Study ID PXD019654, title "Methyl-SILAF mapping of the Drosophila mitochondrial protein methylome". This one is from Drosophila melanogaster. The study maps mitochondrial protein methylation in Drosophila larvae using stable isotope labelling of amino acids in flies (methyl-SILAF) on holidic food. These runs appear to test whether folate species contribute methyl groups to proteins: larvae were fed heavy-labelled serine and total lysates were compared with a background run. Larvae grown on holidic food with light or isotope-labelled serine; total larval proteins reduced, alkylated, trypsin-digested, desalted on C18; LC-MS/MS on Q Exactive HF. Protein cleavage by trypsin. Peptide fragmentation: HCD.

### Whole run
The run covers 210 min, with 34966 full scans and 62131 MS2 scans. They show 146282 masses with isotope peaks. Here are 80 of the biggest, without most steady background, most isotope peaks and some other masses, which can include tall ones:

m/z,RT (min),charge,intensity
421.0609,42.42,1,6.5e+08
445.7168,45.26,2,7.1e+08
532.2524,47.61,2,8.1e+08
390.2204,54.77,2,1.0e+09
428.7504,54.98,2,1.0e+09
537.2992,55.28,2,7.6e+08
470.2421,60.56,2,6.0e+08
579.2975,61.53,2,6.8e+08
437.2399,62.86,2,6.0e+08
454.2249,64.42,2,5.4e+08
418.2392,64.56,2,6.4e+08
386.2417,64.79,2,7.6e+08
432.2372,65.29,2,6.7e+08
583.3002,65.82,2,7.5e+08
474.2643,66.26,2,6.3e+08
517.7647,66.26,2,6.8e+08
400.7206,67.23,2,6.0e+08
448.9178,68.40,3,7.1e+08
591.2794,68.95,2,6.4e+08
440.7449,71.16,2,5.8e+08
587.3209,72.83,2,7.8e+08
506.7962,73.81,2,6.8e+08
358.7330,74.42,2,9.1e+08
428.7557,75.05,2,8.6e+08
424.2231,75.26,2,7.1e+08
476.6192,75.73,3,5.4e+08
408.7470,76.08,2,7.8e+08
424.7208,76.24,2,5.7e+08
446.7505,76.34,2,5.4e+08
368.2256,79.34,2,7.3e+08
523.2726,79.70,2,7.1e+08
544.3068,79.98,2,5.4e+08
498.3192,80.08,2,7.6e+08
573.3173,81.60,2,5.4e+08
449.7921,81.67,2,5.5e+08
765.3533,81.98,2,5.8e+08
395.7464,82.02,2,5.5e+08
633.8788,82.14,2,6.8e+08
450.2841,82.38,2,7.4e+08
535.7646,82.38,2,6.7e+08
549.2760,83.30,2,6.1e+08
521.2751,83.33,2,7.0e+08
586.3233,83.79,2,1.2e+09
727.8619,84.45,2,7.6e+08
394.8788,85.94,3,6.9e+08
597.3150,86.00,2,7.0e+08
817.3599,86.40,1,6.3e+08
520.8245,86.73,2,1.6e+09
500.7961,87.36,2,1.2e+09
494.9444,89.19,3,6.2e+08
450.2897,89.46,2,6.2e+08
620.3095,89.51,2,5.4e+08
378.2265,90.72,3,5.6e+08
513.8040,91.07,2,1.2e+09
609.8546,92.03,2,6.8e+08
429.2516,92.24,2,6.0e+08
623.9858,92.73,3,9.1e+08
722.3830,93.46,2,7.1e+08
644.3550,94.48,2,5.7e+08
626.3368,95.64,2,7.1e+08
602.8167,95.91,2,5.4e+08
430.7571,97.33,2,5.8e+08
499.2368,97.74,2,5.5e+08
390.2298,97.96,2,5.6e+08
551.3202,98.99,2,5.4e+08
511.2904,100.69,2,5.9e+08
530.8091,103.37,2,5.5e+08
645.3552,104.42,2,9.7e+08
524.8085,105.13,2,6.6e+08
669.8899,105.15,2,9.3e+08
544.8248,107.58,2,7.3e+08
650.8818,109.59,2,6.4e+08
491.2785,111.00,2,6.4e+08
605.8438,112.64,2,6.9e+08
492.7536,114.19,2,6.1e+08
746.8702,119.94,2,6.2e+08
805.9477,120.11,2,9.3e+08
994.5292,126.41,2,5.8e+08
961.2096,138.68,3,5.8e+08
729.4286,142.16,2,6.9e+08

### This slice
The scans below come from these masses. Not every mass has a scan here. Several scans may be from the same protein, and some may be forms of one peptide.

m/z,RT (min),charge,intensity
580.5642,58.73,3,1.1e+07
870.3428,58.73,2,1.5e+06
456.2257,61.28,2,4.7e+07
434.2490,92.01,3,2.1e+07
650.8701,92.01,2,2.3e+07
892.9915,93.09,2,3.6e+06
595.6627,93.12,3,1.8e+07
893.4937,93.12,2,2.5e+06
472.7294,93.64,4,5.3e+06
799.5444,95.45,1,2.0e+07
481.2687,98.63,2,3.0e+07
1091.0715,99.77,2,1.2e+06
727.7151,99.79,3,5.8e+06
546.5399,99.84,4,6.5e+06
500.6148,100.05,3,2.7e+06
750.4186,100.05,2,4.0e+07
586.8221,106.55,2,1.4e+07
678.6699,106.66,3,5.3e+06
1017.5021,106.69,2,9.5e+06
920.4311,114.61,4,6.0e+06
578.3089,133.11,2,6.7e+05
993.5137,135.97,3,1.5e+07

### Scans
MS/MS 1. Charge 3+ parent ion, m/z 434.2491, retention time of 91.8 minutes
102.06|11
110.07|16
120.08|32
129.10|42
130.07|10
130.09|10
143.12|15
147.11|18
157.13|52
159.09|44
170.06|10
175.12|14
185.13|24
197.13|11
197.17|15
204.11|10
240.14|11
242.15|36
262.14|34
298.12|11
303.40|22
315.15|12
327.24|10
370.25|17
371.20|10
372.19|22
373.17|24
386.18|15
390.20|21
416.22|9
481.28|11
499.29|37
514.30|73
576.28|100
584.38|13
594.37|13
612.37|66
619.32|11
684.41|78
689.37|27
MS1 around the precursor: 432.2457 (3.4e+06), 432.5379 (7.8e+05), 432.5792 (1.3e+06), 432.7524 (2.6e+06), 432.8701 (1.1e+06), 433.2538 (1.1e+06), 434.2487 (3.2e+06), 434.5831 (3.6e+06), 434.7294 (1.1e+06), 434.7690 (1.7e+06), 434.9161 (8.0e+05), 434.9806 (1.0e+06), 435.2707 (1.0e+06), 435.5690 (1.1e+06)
Proposed peptide: KQLEIIWQDK
Probability: 99%
Protein: Gamma-butyrobetaine dioxygenase (Dmel\CG14630, Q9W5B5)
Identified fragments: 147.11 [y1]; 262.14 [y2]; 390.20 [y3]; 576.28 [y4]; 689.37 [y5]; 370.25 [b3]; 499.29 [b4]; 612.37 [b5]; 129.10 [y1-18]; 130.09 [y1-17]; 372.19 [y3-18]; 373.17 [y3-17]; 240.14 [b2-17]; 481.28 [b4-18]; 594.37 [b5-18]; 584.38 [a5]; 242.15 [internal-QL]; 315.15 [internal-WQ]; 371.20 [internal-QLE]; 102.06 [immonium E]; 159.09 [immonium W]

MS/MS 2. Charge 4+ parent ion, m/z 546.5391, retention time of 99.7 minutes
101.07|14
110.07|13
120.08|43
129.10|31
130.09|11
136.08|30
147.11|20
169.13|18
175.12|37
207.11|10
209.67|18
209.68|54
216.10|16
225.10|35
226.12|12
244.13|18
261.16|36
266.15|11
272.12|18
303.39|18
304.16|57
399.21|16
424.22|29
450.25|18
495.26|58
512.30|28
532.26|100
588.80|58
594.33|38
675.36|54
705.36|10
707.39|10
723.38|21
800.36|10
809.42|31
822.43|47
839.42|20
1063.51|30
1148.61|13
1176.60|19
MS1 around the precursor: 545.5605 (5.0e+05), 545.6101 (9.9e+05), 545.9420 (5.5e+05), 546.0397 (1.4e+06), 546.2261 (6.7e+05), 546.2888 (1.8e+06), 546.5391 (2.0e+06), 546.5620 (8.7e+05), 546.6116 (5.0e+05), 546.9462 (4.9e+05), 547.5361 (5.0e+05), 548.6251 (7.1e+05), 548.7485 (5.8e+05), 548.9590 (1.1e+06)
Proposed peptide: SHWDRGPLNIPVSQVAYNK as its M+2 isotope
Probability: 99%
Protein: Gamma-butyrobetaine dioxygenase (Dmel\CG14630, Q9W5B5)
Identified fragments: 147.11 [y1]; 261.16 [y2]; 424.22 [y3]; 495.26 [y4]; 594.33 [y5]; 809.42 [y7]; 225.10 [b2]; 1063.51 [b9]; 532.26 [b9^2]; 1176.60 [b10]; 588.80 [b10^2]; 129.10 [y1-18]; 130.09 [y1-17]; 244.13 [y2-17]; 705.36 [y6-17]; 1148.61 [a10]; 216.10 [internal-SQ]; 101.07 [immonium Q]; 110.07 [immonium H]; 136.08 [immonium Y]

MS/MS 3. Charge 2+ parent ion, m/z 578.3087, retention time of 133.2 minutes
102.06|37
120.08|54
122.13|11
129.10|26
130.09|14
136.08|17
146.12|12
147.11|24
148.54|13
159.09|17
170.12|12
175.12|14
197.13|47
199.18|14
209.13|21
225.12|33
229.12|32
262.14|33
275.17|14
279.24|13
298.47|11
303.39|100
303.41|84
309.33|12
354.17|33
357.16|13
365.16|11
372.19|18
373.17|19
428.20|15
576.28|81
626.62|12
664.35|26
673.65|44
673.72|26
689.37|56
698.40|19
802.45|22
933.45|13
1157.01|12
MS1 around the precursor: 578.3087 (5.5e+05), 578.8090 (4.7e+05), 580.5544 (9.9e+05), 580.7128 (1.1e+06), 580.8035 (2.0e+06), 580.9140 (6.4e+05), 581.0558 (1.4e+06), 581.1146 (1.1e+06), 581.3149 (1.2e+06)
Relative to scan 1, the neutral mass is about 145.12 Da lighter. The peaks in common include that scan's y1, y2, y4 and y5. Shifted by that mass: that scan's b3 to 225.12 (b2 here), b4 to 354.17 (b3 here).
Proposed peptide: (-17.03)-QLEIIWQDK
Probability: 99%
Protein: Gamma-butyrobetaine dioxygenase (Dmel\CG14630, Q9W5B5)
Identified fragments: 147.11 [y1]; 262.14 [y2]; 576.28 [y4]; 689.37 [y5]; 802.45 [y6]; 225.12 [b2]; 354.17 [b3]; 129.10 [y1-18]; 130.09 [y1-17]; 372.19 [y3-18]; 373.17 [y3-17]; 197.13 [a2]; 102.06 [immonium E]; 159.09 [immonium W]

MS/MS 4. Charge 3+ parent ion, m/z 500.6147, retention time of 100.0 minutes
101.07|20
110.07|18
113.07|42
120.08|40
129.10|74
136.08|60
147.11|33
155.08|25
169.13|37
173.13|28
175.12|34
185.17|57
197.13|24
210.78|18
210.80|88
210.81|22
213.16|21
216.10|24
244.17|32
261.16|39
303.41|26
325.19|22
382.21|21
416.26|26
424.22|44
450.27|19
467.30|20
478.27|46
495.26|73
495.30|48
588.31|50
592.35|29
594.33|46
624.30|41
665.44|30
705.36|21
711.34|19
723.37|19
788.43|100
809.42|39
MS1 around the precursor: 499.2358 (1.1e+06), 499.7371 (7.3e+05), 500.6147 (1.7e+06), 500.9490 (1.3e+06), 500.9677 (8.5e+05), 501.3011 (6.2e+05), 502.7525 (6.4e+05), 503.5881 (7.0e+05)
Proposed peptide: GPLNIPVSQVAYNK
Probability: 99%
Protein: Gamma-butyrobetaine dioxygenase (Dmel\CG14630, Q9W5B5)
Identified fragments: 147.11 [y1]; 261.16 [y2]; 424.22 [y3]; 495.26 [y4]; 594.33 [y5]; 809.42 [y7]; 155.08 [b2]; 382.21 [b4]; 495.30 [b5]; 592.35 [b6]; 129.10 [y1-18]; 705.36 [y6-17]; 478.27 [b5-17]; 467.30 [a5]; 325.19 [internal-PLN]; 101.07 [immonium Q]; 136.08 [immonium Y]

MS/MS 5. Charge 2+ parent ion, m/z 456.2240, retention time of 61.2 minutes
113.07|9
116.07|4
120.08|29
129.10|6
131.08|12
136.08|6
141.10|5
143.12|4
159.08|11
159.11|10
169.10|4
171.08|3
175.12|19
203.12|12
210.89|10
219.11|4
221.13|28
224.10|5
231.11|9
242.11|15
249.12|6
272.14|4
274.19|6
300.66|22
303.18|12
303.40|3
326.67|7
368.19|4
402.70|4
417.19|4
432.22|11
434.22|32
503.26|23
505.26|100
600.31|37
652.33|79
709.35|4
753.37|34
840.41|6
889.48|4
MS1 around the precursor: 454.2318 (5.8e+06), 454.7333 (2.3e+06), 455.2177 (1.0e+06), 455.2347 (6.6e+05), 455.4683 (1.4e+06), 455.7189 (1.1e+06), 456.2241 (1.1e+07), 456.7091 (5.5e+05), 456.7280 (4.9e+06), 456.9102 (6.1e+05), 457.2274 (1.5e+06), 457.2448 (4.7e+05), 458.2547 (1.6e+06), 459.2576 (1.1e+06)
Proposed peptide: ASTFAC(+57.02)VR
Probability: 99%
Protein: Gamma-butyrobetaine dioxygenase (Dmel\CG14630, Q9W5B5)
Identified fragments: 175.12 [y1]; 274.19 [y2]; 434.22 [y3]; 505.26 [y4]; 652.33 [y5]; 326.67 [y5^2]; 753.37 [y6]; 840.41 [y7]; 159.08 [b2]; 417.19 [y3-17]; 368.19 [y6-18^2]; 242.11 [b3-18]; 131.08 [a2]; 219.11 [internal-FA]; 221.13 [internal-TF-28]; 231.11 [internal-TF-18]; 249.12 [internal-TF]; 120.08 [immonium F]

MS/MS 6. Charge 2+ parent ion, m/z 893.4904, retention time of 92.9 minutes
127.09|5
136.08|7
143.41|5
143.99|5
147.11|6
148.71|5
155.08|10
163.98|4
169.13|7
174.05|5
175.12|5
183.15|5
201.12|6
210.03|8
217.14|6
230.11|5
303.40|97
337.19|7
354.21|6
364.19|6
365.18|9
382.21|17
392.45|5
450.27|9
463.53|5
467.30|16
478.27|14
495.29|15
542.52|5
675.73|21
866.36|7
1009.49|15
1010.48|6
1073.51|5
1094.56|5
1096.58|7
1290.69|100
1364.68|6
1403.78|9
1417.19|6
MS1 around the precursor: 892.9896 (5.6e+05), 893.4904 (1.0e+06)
Proposed peptide: GPLNIPVSQVAYNKER as its M+1 isotope
Probability: 90%
Protein: Gamma-butyrobetaine dioxygenase (Dmel\CG14630, Q9W5B5)
Identified fragments: 175.12 [y1]; 1094.56 [y9]; 1290.69 [y11]; 1403.78 [y12]; 155.08 [b2]; 382.21 [b4]; 495.29 [b5]; 365.18 [b4-17]; 478.27 [b5-17]; 127.09 [a2]; 354.21 [a4]; 467.30 [a5]; 136.08 [immonium Y]

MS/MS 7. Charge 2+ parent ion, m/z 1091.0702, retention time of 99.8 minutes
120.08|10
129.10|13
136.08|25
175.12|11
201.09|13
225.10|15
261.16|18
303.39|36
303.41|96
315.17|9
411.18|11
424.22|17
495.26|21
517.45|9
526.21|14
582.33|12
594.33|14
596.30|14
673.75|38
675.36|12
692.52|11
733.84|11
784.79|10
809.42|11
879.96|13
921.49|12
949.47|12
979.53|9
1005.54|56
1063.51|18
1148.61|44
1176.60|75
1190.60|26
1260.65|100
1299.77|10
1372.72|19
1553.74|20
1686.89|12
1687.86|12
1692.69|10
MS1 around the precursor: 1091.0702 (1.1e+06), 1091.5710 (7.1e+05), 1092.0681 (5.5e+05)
Against scan 4, the neutral mass is about 681.30 Da heavier. The peaks in common include that scan's y2, y3, y4, y5 and y7. Moved by the same mass: scan 4's b4 to 1063.51 (b9 here), b5 to 1176.60 (b10 here).
Proposed peptide: SHWDRGPLNIPVSQVAYNK
Probability: 99%
Protein: Gamma-butyrobetaine dioxygenase (Dmel\CG14630, Q9W5B5)
Identified fragments: 261.16 [y2]; 424.22 [y3]; 495.26 [y4]; 594.33 [y5]; 809.42 [y7]; 1005.54 [y9]; 225.10 [b2]; 411.18 [b3]; 526.21 [b4]; 949.47 [b8]; 1063.51 [b9]; 1176.60 [b10]; 1372.72 [b12]; 1686.89 [b15]; 129.10 [y1-18]; 1148.61 [a10]; 315.17 [internal-VSQ]; 582.33 [internal-PVSQVA]; 136.08 [immonium Y]

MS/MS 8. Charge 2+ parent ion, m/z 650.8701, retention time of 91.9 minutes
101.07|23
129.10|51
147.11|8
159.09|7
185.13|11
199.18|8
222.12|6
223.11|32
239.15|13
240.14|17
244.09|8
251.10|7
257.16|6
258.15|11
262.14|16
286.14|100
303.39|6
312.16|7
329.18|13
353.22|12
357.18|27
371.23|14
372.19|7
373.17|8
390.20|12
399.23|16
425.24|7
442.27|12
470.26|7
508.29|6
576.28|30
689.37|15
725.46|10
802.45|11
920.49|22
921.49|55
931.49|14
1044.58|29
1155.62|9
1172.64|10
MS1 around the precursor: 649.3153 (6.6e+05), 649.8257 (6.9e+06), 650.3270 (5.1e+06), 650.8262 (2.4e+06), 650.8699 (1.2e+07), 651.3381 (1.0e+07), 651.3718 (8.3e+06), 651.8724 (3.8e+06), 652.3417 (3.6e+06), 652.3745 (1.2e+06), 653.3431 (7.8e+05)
The same neutral mass as scan 1, at another charge and at about the same time. Recurring here: scan 1's y1, y2, y3, y4 and y5.
Proposed peptide: KQLEIIWQDK
Probability: 99%
Protein: Gamma-butyrobetaine dioxygenase (Dmel\CG14630, Q9W5B5)
Identified fragments: 147.11 [y1]; 262.14 [y2]; 390.20 [y3]; 576.28 [y4]; 689.37 [y5]; 802.45 [y6]; 931.49 [y7]; 1044.58 [y8]; 1172.64 [y9]; 257.16 [b2]; 725.46 [b6]; 129.10 [y1-18]; 372.19 [y3-18]; 373.17 [y3-17]; 1155.62 [y9-17]; 239.15 [b2-18]; 240.14 [b2-17]; 353.22 [b3-17]; 101.07 [immonium Q]; 159.09 [immonium W]

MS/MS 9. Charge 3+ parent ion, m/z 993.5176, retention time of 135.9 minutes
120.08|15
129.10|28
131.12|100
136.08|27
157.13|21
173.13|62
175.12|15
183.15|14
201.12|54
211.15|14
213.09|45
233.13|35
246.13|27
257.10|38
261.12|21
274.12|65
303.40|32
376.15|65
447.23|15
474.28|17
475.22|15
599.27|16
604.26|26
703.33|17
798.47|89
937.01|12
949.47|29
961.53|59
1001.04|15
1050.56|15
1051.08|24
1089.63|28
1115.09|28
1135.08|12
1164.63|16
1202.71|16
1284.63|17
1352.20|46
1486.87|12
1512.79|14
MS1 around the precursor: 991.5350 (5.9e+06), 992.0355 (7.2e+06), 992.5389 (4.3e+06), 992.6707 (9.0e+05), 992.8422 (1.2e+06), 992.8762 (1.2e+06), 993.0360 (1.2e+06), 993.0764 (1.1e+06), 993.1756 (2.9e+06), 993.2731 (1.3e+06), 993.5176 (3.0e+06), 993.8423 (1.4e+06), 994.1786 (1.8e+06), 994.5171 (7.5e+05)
Proposed peptide: LC(+57.02)PDYVEVQEEQGNLLKYPQVWLR as its M+2 isotope
Probability: 90%
Protein: Gamma-butyrobetaine dioxygenase (Dmel\CG14630, Q9W5B5)
Identified fragments: 175.12 [y1]; 474.28 [y3]; 798.47 [y6]; 961.53 [y7]; 1089.63 [y8]; 1202.71 [y9]; 1486.87 [y12]; 937.01 [y15^2]; 1001.04 [y16^2]; 1115.09 [y18^2]; 1164.63 [y19^2]; 1352.20 [y22^2]; 274.12 [b2]; 246.13 [a2]; 213.09 [internal-PD]; 233.13 [internal-YP-28]; 261.12 [internal-YP]; 376.15 [internal-PDY]; 475.22 [internal-PDYV]; 604.26 [internal-PDYVE]; 703.33 [internal-PDYVEV]; 136.08 [immonium Y]

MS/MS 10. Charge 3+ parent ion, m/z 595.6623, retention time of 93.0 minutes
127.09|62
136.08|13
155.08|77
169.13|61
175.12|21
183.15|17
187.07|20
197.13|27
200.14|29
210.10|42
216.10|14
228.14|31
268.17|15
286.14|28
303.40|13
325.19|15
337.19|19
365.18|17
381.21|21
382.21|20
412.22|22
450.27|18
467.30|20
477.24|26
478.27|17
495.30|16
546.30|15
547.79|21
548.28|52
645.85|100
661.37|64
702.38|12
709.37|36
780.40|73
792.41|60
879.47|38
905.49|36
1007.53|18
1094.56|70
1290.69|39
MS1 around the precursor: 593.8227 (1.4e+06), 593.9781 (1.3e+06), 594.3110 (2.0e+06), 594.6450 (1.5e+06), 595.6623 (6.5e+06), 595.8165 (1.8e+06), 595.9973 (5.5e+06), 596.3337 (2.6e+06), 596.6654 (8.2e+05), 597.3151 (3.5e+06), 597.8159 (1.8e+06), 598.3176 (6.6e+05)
Compared with scan 4, this peptide measures about 285.14 Da heavier. Recurring here: that scan's b2, b4 and b5. Moved by the same mass: that scan's y2 to 546.30 (y4 here), y3 to 709.37 (y5 here), y4 to 780.40 (y6 here), y5 to 879.47 (y7 here), y7 to 1094.56 (y9 here).
Proposed peptide: GPLNIPVSQVAYNKER
Probability: 99%
Protein: Gamma-butyrobetaine dioxygenase (Dmel\CG14630, Q9W5B5)
Identified fragments: 175.12 [y1]; 546.30 [y4]; 709.37 [y5]; 780.40 [y6]; 879.47 [y7]; 1007.53 [y8]; 1094.56 [y9]; 547.79 [y9^2]; 1290.69 [y11]; 645.85 [y11^2]; 702.38 [y12^2]; 155.08 [b2]; 268.17 [b3]; 382.21 [b4]; 495.30 [b5]; 365.18 [b4-17]; 478.27 [b5-17]; 127.09 [a2]; 467.30 [a5]; 169.13 [internal-PV-28]; 197.13 [internal-PV]; 200.14 [internal-LN-28]; 216.10 [internal-SQ]; 228.14 [internal-LN]; 325.19 [internal-PLN]; 412.22 [internal-PVSQ]; 136.08 [immonium Y]
Likely co-fragmented peptide: EGVLMLASTNR, 2+, precursor 595.82. Ions: 187.07 [b2]; 286.14 [b3]; 477.24 [y4]; 548.28 [y5]; 661.37 [y6]; 792.41 [y7]; 905.49 [y8]

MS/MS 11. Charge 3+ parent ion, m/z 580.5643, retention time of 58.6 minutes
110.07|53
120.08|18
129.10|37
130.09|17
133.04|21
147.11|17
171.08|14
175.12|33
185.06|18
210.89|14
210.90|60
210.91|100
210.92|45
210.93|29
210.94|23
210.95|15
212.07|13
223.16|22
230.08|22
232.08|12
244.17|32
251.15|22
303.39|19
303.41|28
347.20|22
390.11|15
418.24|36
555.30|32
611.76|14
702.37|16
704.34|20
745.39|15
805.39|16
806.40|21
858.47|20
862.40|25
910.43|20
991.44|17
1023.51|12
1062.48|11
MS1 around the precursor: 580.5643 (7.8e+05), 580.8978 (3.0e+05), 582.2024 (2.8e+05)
Proposed peptide: DNC(+57.02)QC(+57.02)AEC(+57.02)FHAATR
Probability: 99%
Protein: Gamma-butyrobetaine dioxygenase (Dmel\CG14630, Q9W5B5)
Identified fragments: 175.12 [y1]; 347.20 [y3]; 418.24 [y4]; 555.30 [y5]; 702.37 [y6]; 862.40 [y7]; 991.44 [y8]; 1062.48 [y9]; 611.76 [y10^2]; 230.08 [b2]; 390.11 [b3]; 212.07 [b2-18]; 110.07 [immonium H]; 120.08 [immonium F]; 133.04 [immonium C(cam)]

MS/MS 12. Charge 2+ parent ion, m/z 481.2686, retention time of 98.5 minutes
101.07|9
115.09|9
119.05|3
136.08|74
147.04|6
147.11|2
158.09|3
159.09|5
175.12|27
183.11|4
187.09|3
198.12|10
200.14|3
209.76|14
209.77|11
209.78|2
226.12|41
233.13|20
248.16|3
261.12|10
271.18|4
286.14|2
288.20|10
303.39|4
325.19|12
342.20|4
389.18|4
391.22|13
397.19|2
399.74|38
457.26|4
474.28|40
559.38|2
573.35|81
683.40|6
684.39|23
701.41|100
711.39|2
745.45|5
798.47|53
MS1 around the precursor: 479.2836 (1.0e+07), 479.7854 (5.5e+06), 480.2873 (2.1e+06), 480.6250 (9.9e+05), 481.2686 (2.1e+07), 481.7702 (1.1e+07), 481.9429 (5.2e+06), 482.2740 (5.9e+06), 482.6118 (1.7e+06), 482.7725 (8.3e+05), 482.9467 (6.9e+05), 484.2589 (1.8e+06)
Proposed peptide: YPQVWLR
Probability: 99%
Protein: Gamma-butyrobetaine dioxygenase (Dmel\CG14630, Q9W5B5)
Identified fragments: 175.12 [y1]; 288.20 [y2]; 474.28 [y3]; 573.35 [y4]; 701.41 [y5]; 798.47 [y6]; 399.74 [y6^2]; 261.12 [b2]; 389.18 [b3]; 158.09 [y1-17]; 271.18 [y2-17]; 457.26 [y3-17]; 684.39 [y5-17]; 391.22 [y6-17^2]; 233.13 [a2]; 198.12 [internal-PQ-28]; 226.12 [internal-PQ]; 325.19 [internal-PQV]; 101.07 [immonium Q]; 136.08 [immonium Y]; 159.09 [immonium W]

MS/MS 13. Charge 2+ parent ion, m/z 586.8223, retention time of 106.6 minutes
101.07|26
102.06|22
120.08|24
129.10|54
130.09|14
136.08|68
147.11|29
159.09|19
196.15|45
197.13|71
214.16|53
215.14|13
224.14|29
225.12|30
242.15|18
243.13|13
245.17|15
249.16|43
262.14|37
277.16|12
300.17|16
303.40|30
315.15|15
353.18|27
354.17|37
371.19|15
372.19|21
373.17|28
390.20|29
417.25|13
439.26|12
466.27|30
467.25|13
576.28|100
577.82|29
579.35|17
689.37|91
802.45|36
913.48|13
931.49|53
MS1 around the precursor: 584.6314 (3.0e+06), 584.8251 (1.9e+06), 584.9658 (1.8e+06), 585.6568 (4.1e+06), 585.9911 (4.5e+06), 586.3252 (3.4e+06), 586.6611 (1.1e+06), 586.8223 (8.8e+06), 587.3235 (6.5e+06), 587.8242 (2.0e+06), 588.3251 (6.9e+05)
Against scan 3, this peptide measures about 17.03 Da heavier. Recurring here: scan 3's y1, y2, y4, y5 and y6. Moved by the same mass: scan 3's b2 to 242.15, b3 to 371.19.
Proposed peptide: QLEIIWQDK
Probability: 99%
Protein: Gamma-butyrobetaine dioxygenase (Dmel\CG14630, Q9W5B5)
Identified fragments: 147.11 [y1]; 262.14 [y2]; 390.20 [y3]; 576.28 [y4]; 689.37 [y5]; 802.45 [y6]; 931.49 [y7]; 242.15 [b2]; 371.19 [b3]; 129.10 [y1-18]; 130.09 [y1-17]; 372.19 [y3-18]; 373.17 [y3-17]; 913.48 [y7-18]; 224.14 [b2-18]; 225.12 [b2-17]; 353.18 [b3-18]; 354.17 [b3-17]; 466.27 [b4-18]; 467.25 [b4-17]; 579.35 [b5-18]; 101.07 [a1]; 214.16 [a2]; 577.82 [p-18^2]; 215.14 [internal-LE-28]; 243.13 [internal-LE]; 300.17 [internal-IW]; 315.15 [internal-WQ]; 102.06 [immonium E]; 159.09 [immonium W]

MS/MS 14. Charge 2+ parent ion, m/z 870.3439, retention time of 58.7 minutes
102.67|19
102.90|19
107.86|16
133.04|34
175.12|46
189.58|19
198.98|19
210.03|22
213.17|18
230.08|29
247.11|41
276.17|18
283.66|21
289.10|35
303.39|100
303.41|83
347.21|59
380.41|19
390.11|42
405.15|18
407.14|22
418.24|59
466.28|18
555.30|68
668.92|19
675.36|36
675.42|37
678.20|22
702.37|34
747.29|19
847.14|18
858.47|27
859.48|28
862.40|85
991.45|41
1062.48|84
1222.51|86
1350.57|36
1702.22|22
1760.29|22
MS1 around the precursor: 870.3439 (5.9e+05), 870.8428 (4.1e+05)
The same neutral mass as scan 11, at another charge and at about the same time. The peaks in common include scan 11's y1, y3, y4, y5, y6, y7, y8 and y9.
Proposed peptide: DNC(+57.02)QC(+57.02)AEC(+57.02)FHAATR
Probability: 99%
Protein: Gamma-butyrobetaine dioxygenase (Dmel\CG14630, Q9W5B5)
Identified fragments: 175.12 [y1]; 276.17 [y2]; 347.21 [y3]; 418.24 [y4]; 555.30 [y5]; 702.37 [y6]; 862.40 [y7]; 991.45 [y8]; 1062.48 [y9]; 1222.51 [y10]; 1350.57 [y11]; 230.08 [b2]; 390.11 [b3]; 678.20 [b5]; 747.29 [y12-17^2]; 289.10 [internal-C(+57.02)Q]; 133.04 [immonium C(cam)]

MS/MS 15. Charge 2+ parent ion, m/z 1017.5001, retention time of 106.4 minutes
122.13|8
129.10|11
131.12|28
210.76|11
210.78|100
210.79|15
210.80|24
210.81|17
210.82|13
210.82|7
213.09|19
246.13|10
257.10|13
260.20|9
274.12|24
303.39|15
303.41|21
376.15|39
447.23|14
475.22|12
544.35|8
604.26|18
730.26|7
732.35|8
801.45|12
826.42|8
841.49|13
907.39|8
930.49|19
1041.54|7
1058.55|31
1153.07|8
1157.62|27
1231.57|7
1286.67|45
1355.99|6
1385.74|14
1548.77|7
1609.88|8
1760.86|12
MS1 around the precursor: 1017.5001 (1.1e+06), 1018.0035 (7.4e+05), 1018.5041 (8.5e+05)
Proposed peptide: LC(+57.02)PDYVEVQEEQGNLLK
Probability: 99%
Protein: Gamma-butyrobetaine dioxygenase (Dmel\CG14630, Q9W5B5)
Identified fragments: 260.20 [y2]; 544.35 [y5]; 801.45 [y7]; 930.49 [y8]; 1058.55 [y9]; 1157.62 [y10]; 1286.67 [y11]; 1385.74 [y12]; 1548.77 [y13]; 1760.86 [y15]; 274.12 [b2]; 129.10 [y1-18]; 1041.54 [y9-17]; 246.13 [a2]; 376.15 [internal-PDY]; 475.22 [internal-PDYV]; 604.26 [internal-PDYVE]

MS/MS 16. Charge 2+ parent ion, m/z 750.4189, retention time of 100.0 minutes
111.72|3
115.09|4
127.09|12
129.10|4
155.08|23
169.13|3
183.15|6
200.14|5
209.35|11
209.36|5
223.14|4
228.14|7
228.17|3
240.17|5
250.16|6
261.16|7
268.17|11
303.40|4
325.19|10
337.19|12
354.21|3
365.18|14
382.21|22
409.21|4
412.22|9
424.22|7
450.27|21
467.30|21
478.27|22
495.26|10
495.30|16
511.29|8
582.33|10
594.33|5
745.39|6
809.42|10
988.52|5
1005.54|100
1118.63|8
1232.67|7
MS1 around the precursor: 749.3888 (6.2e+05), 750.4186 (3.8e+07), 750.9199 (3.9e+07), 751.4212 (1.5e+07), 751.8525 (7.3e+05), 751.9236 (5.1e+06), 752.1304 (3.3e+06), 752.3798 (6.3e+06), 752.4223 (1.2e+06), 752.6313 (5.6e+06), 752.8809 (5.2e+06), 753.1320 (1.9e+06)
The same neutral mass as scan 4, in a different charge state and at about the same time. Recurring here: that scan's b2, b4, b5, y2, y3, y4, y5 and y7.
Proposed peptide: GPLNIPVSQVAYNK
Probability: 99%
Protein: Gamma-butyrobetaine dioxygenase (Dmel\CG14630, Q9W5B5)
Identified fragments: 261.16 [y2]; 424.22 [y3]; 495.26 [y4]; 594.33 [y5]; 809.42 [y7]; 1005.54 [y9]; 1118.63 [y10]; 1232.67 [y11]; 155.08 [b2]; 268.17 [b3]; 382.21 [b4]; 495.30 [b5]; 129.10 [y1-18]; 988.52 [y9-17]; 250.16 [b3-18]; 365.18 [b4-17]; 478.27 [b5-17]; 127.09 [a2]; 240.17 [a3]; 354.21 [a4]; 467.30 [a5]; 200.14 [internal-LN-28]; 228.14 [internal-LN]; 325.19 [internal-PLN]; 412.22 [internal-PVSQ]; 511.29 [internal-PVSQV]; 582.33 [internal-PVSQVA]

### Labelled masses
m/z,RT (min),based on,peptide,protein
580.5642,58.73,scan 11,DNC(+57.02)QC(+57.02)AEC(+57.02)FHAATR,Gamma-butyrobetaine dioxygenase (Q9W5B5)
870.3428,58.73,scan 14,DNC(+57.02)QC(+57.02)AEC(+57.02)FHAATR,Gamma-butyrobetaine dioxygenase (Q9W5B5)
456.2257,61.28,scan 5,ASTFAC(+57.02)VR,Gamma-butyrobetaine dioxygenase (Q9W5B5)
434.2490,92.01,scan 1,KQLEIIWQDK,Gamma-butyrobetaine dioxygenase (Q9W5B5)
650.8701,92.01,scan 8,KQLEIIWQDK,Gamma-butyrobetaine dioxygenase (Q9W5B5)
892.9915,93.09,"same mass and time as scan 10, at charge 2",GPLNIPVSQVAYNKER,Gamma-butyrobetaine dioxygenase (Q9W5B5)
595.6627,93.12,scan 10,GPLNIPVSQVAYNKER,Gamma-butyrobetaine dioxygenase (Q9W5B5)
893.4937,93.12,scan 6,GPLNIPVSQVAYNKER as its M+1 isotope,Gamma-butyrobetaine dioxygenase (Q9W5B5)
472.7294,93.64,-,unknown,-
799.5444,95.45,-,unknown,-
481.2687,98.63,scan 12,YPQVWLR,Gamma-butyrobetaine dioxygenase (Q9W5B5)
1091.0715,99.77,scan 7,SHWDRGPLNIPVSQVAYNK,Gamma-butyrobetaine dioxygenase (Q9W5B5)
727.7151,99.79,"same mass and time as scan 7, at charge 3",SHWDRGPLNIPVSQVAYNK,Gamma-butyrobetaine dioxygenase (Q9W5B5)
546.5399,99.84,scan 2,SHWDRGPLNIPVSQVAYNK as its M+2 isotope,Gamma-butyrobetaine dioxygenase (Q9W5B5)
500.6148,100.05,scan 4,GPLNIPVSQVAYNK,Gamma-butyrobetaine dioxygenase (Q9W5B5)
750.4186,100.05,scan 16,GPLNIPVSQVAYNK,Gamma-butyrobetaine dioxygenase (Q9W5B5)
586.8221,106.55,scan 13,QLEIIWQDK,Gamma-butyrobetaine dioxygenase (Q9W5B5)
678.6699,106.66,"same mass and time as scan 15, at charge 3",LC(+57.02)PDYVEVQEEQGNLLK,Gamma-butyrobetaine dioxygenase (Q9W5B5)
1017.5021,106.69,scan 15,LC(+57.02)PDYVEVQEEQGNLLK,Gamma-butyrobetaine dioxygenase (Q9W5B5)
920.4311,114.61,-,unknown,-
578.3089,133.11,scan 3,(-17.03)-QLEIIWQDK,Gamma-butyrobetaine dioxygenase (Q9W5B5)
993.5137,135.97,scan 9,LC(+57.02)PDYVEVQEEQGNLLKYPQVWLR as its M+2 isotope,Gamma-butyrobetaine dioxygenase (Q9W5B5)

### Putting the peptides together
- Scans 1, 2, 3, 4, 5, 6, 7, 8, 9, 10, 11, 12, 13, 14, 15 and 16: 10 peptides of Gamma-butyrobetaine dioxygenase (Dmel\CG14630, Q9W5B5). These scans cover residues 17-62 and 66-96 of its 406 residues.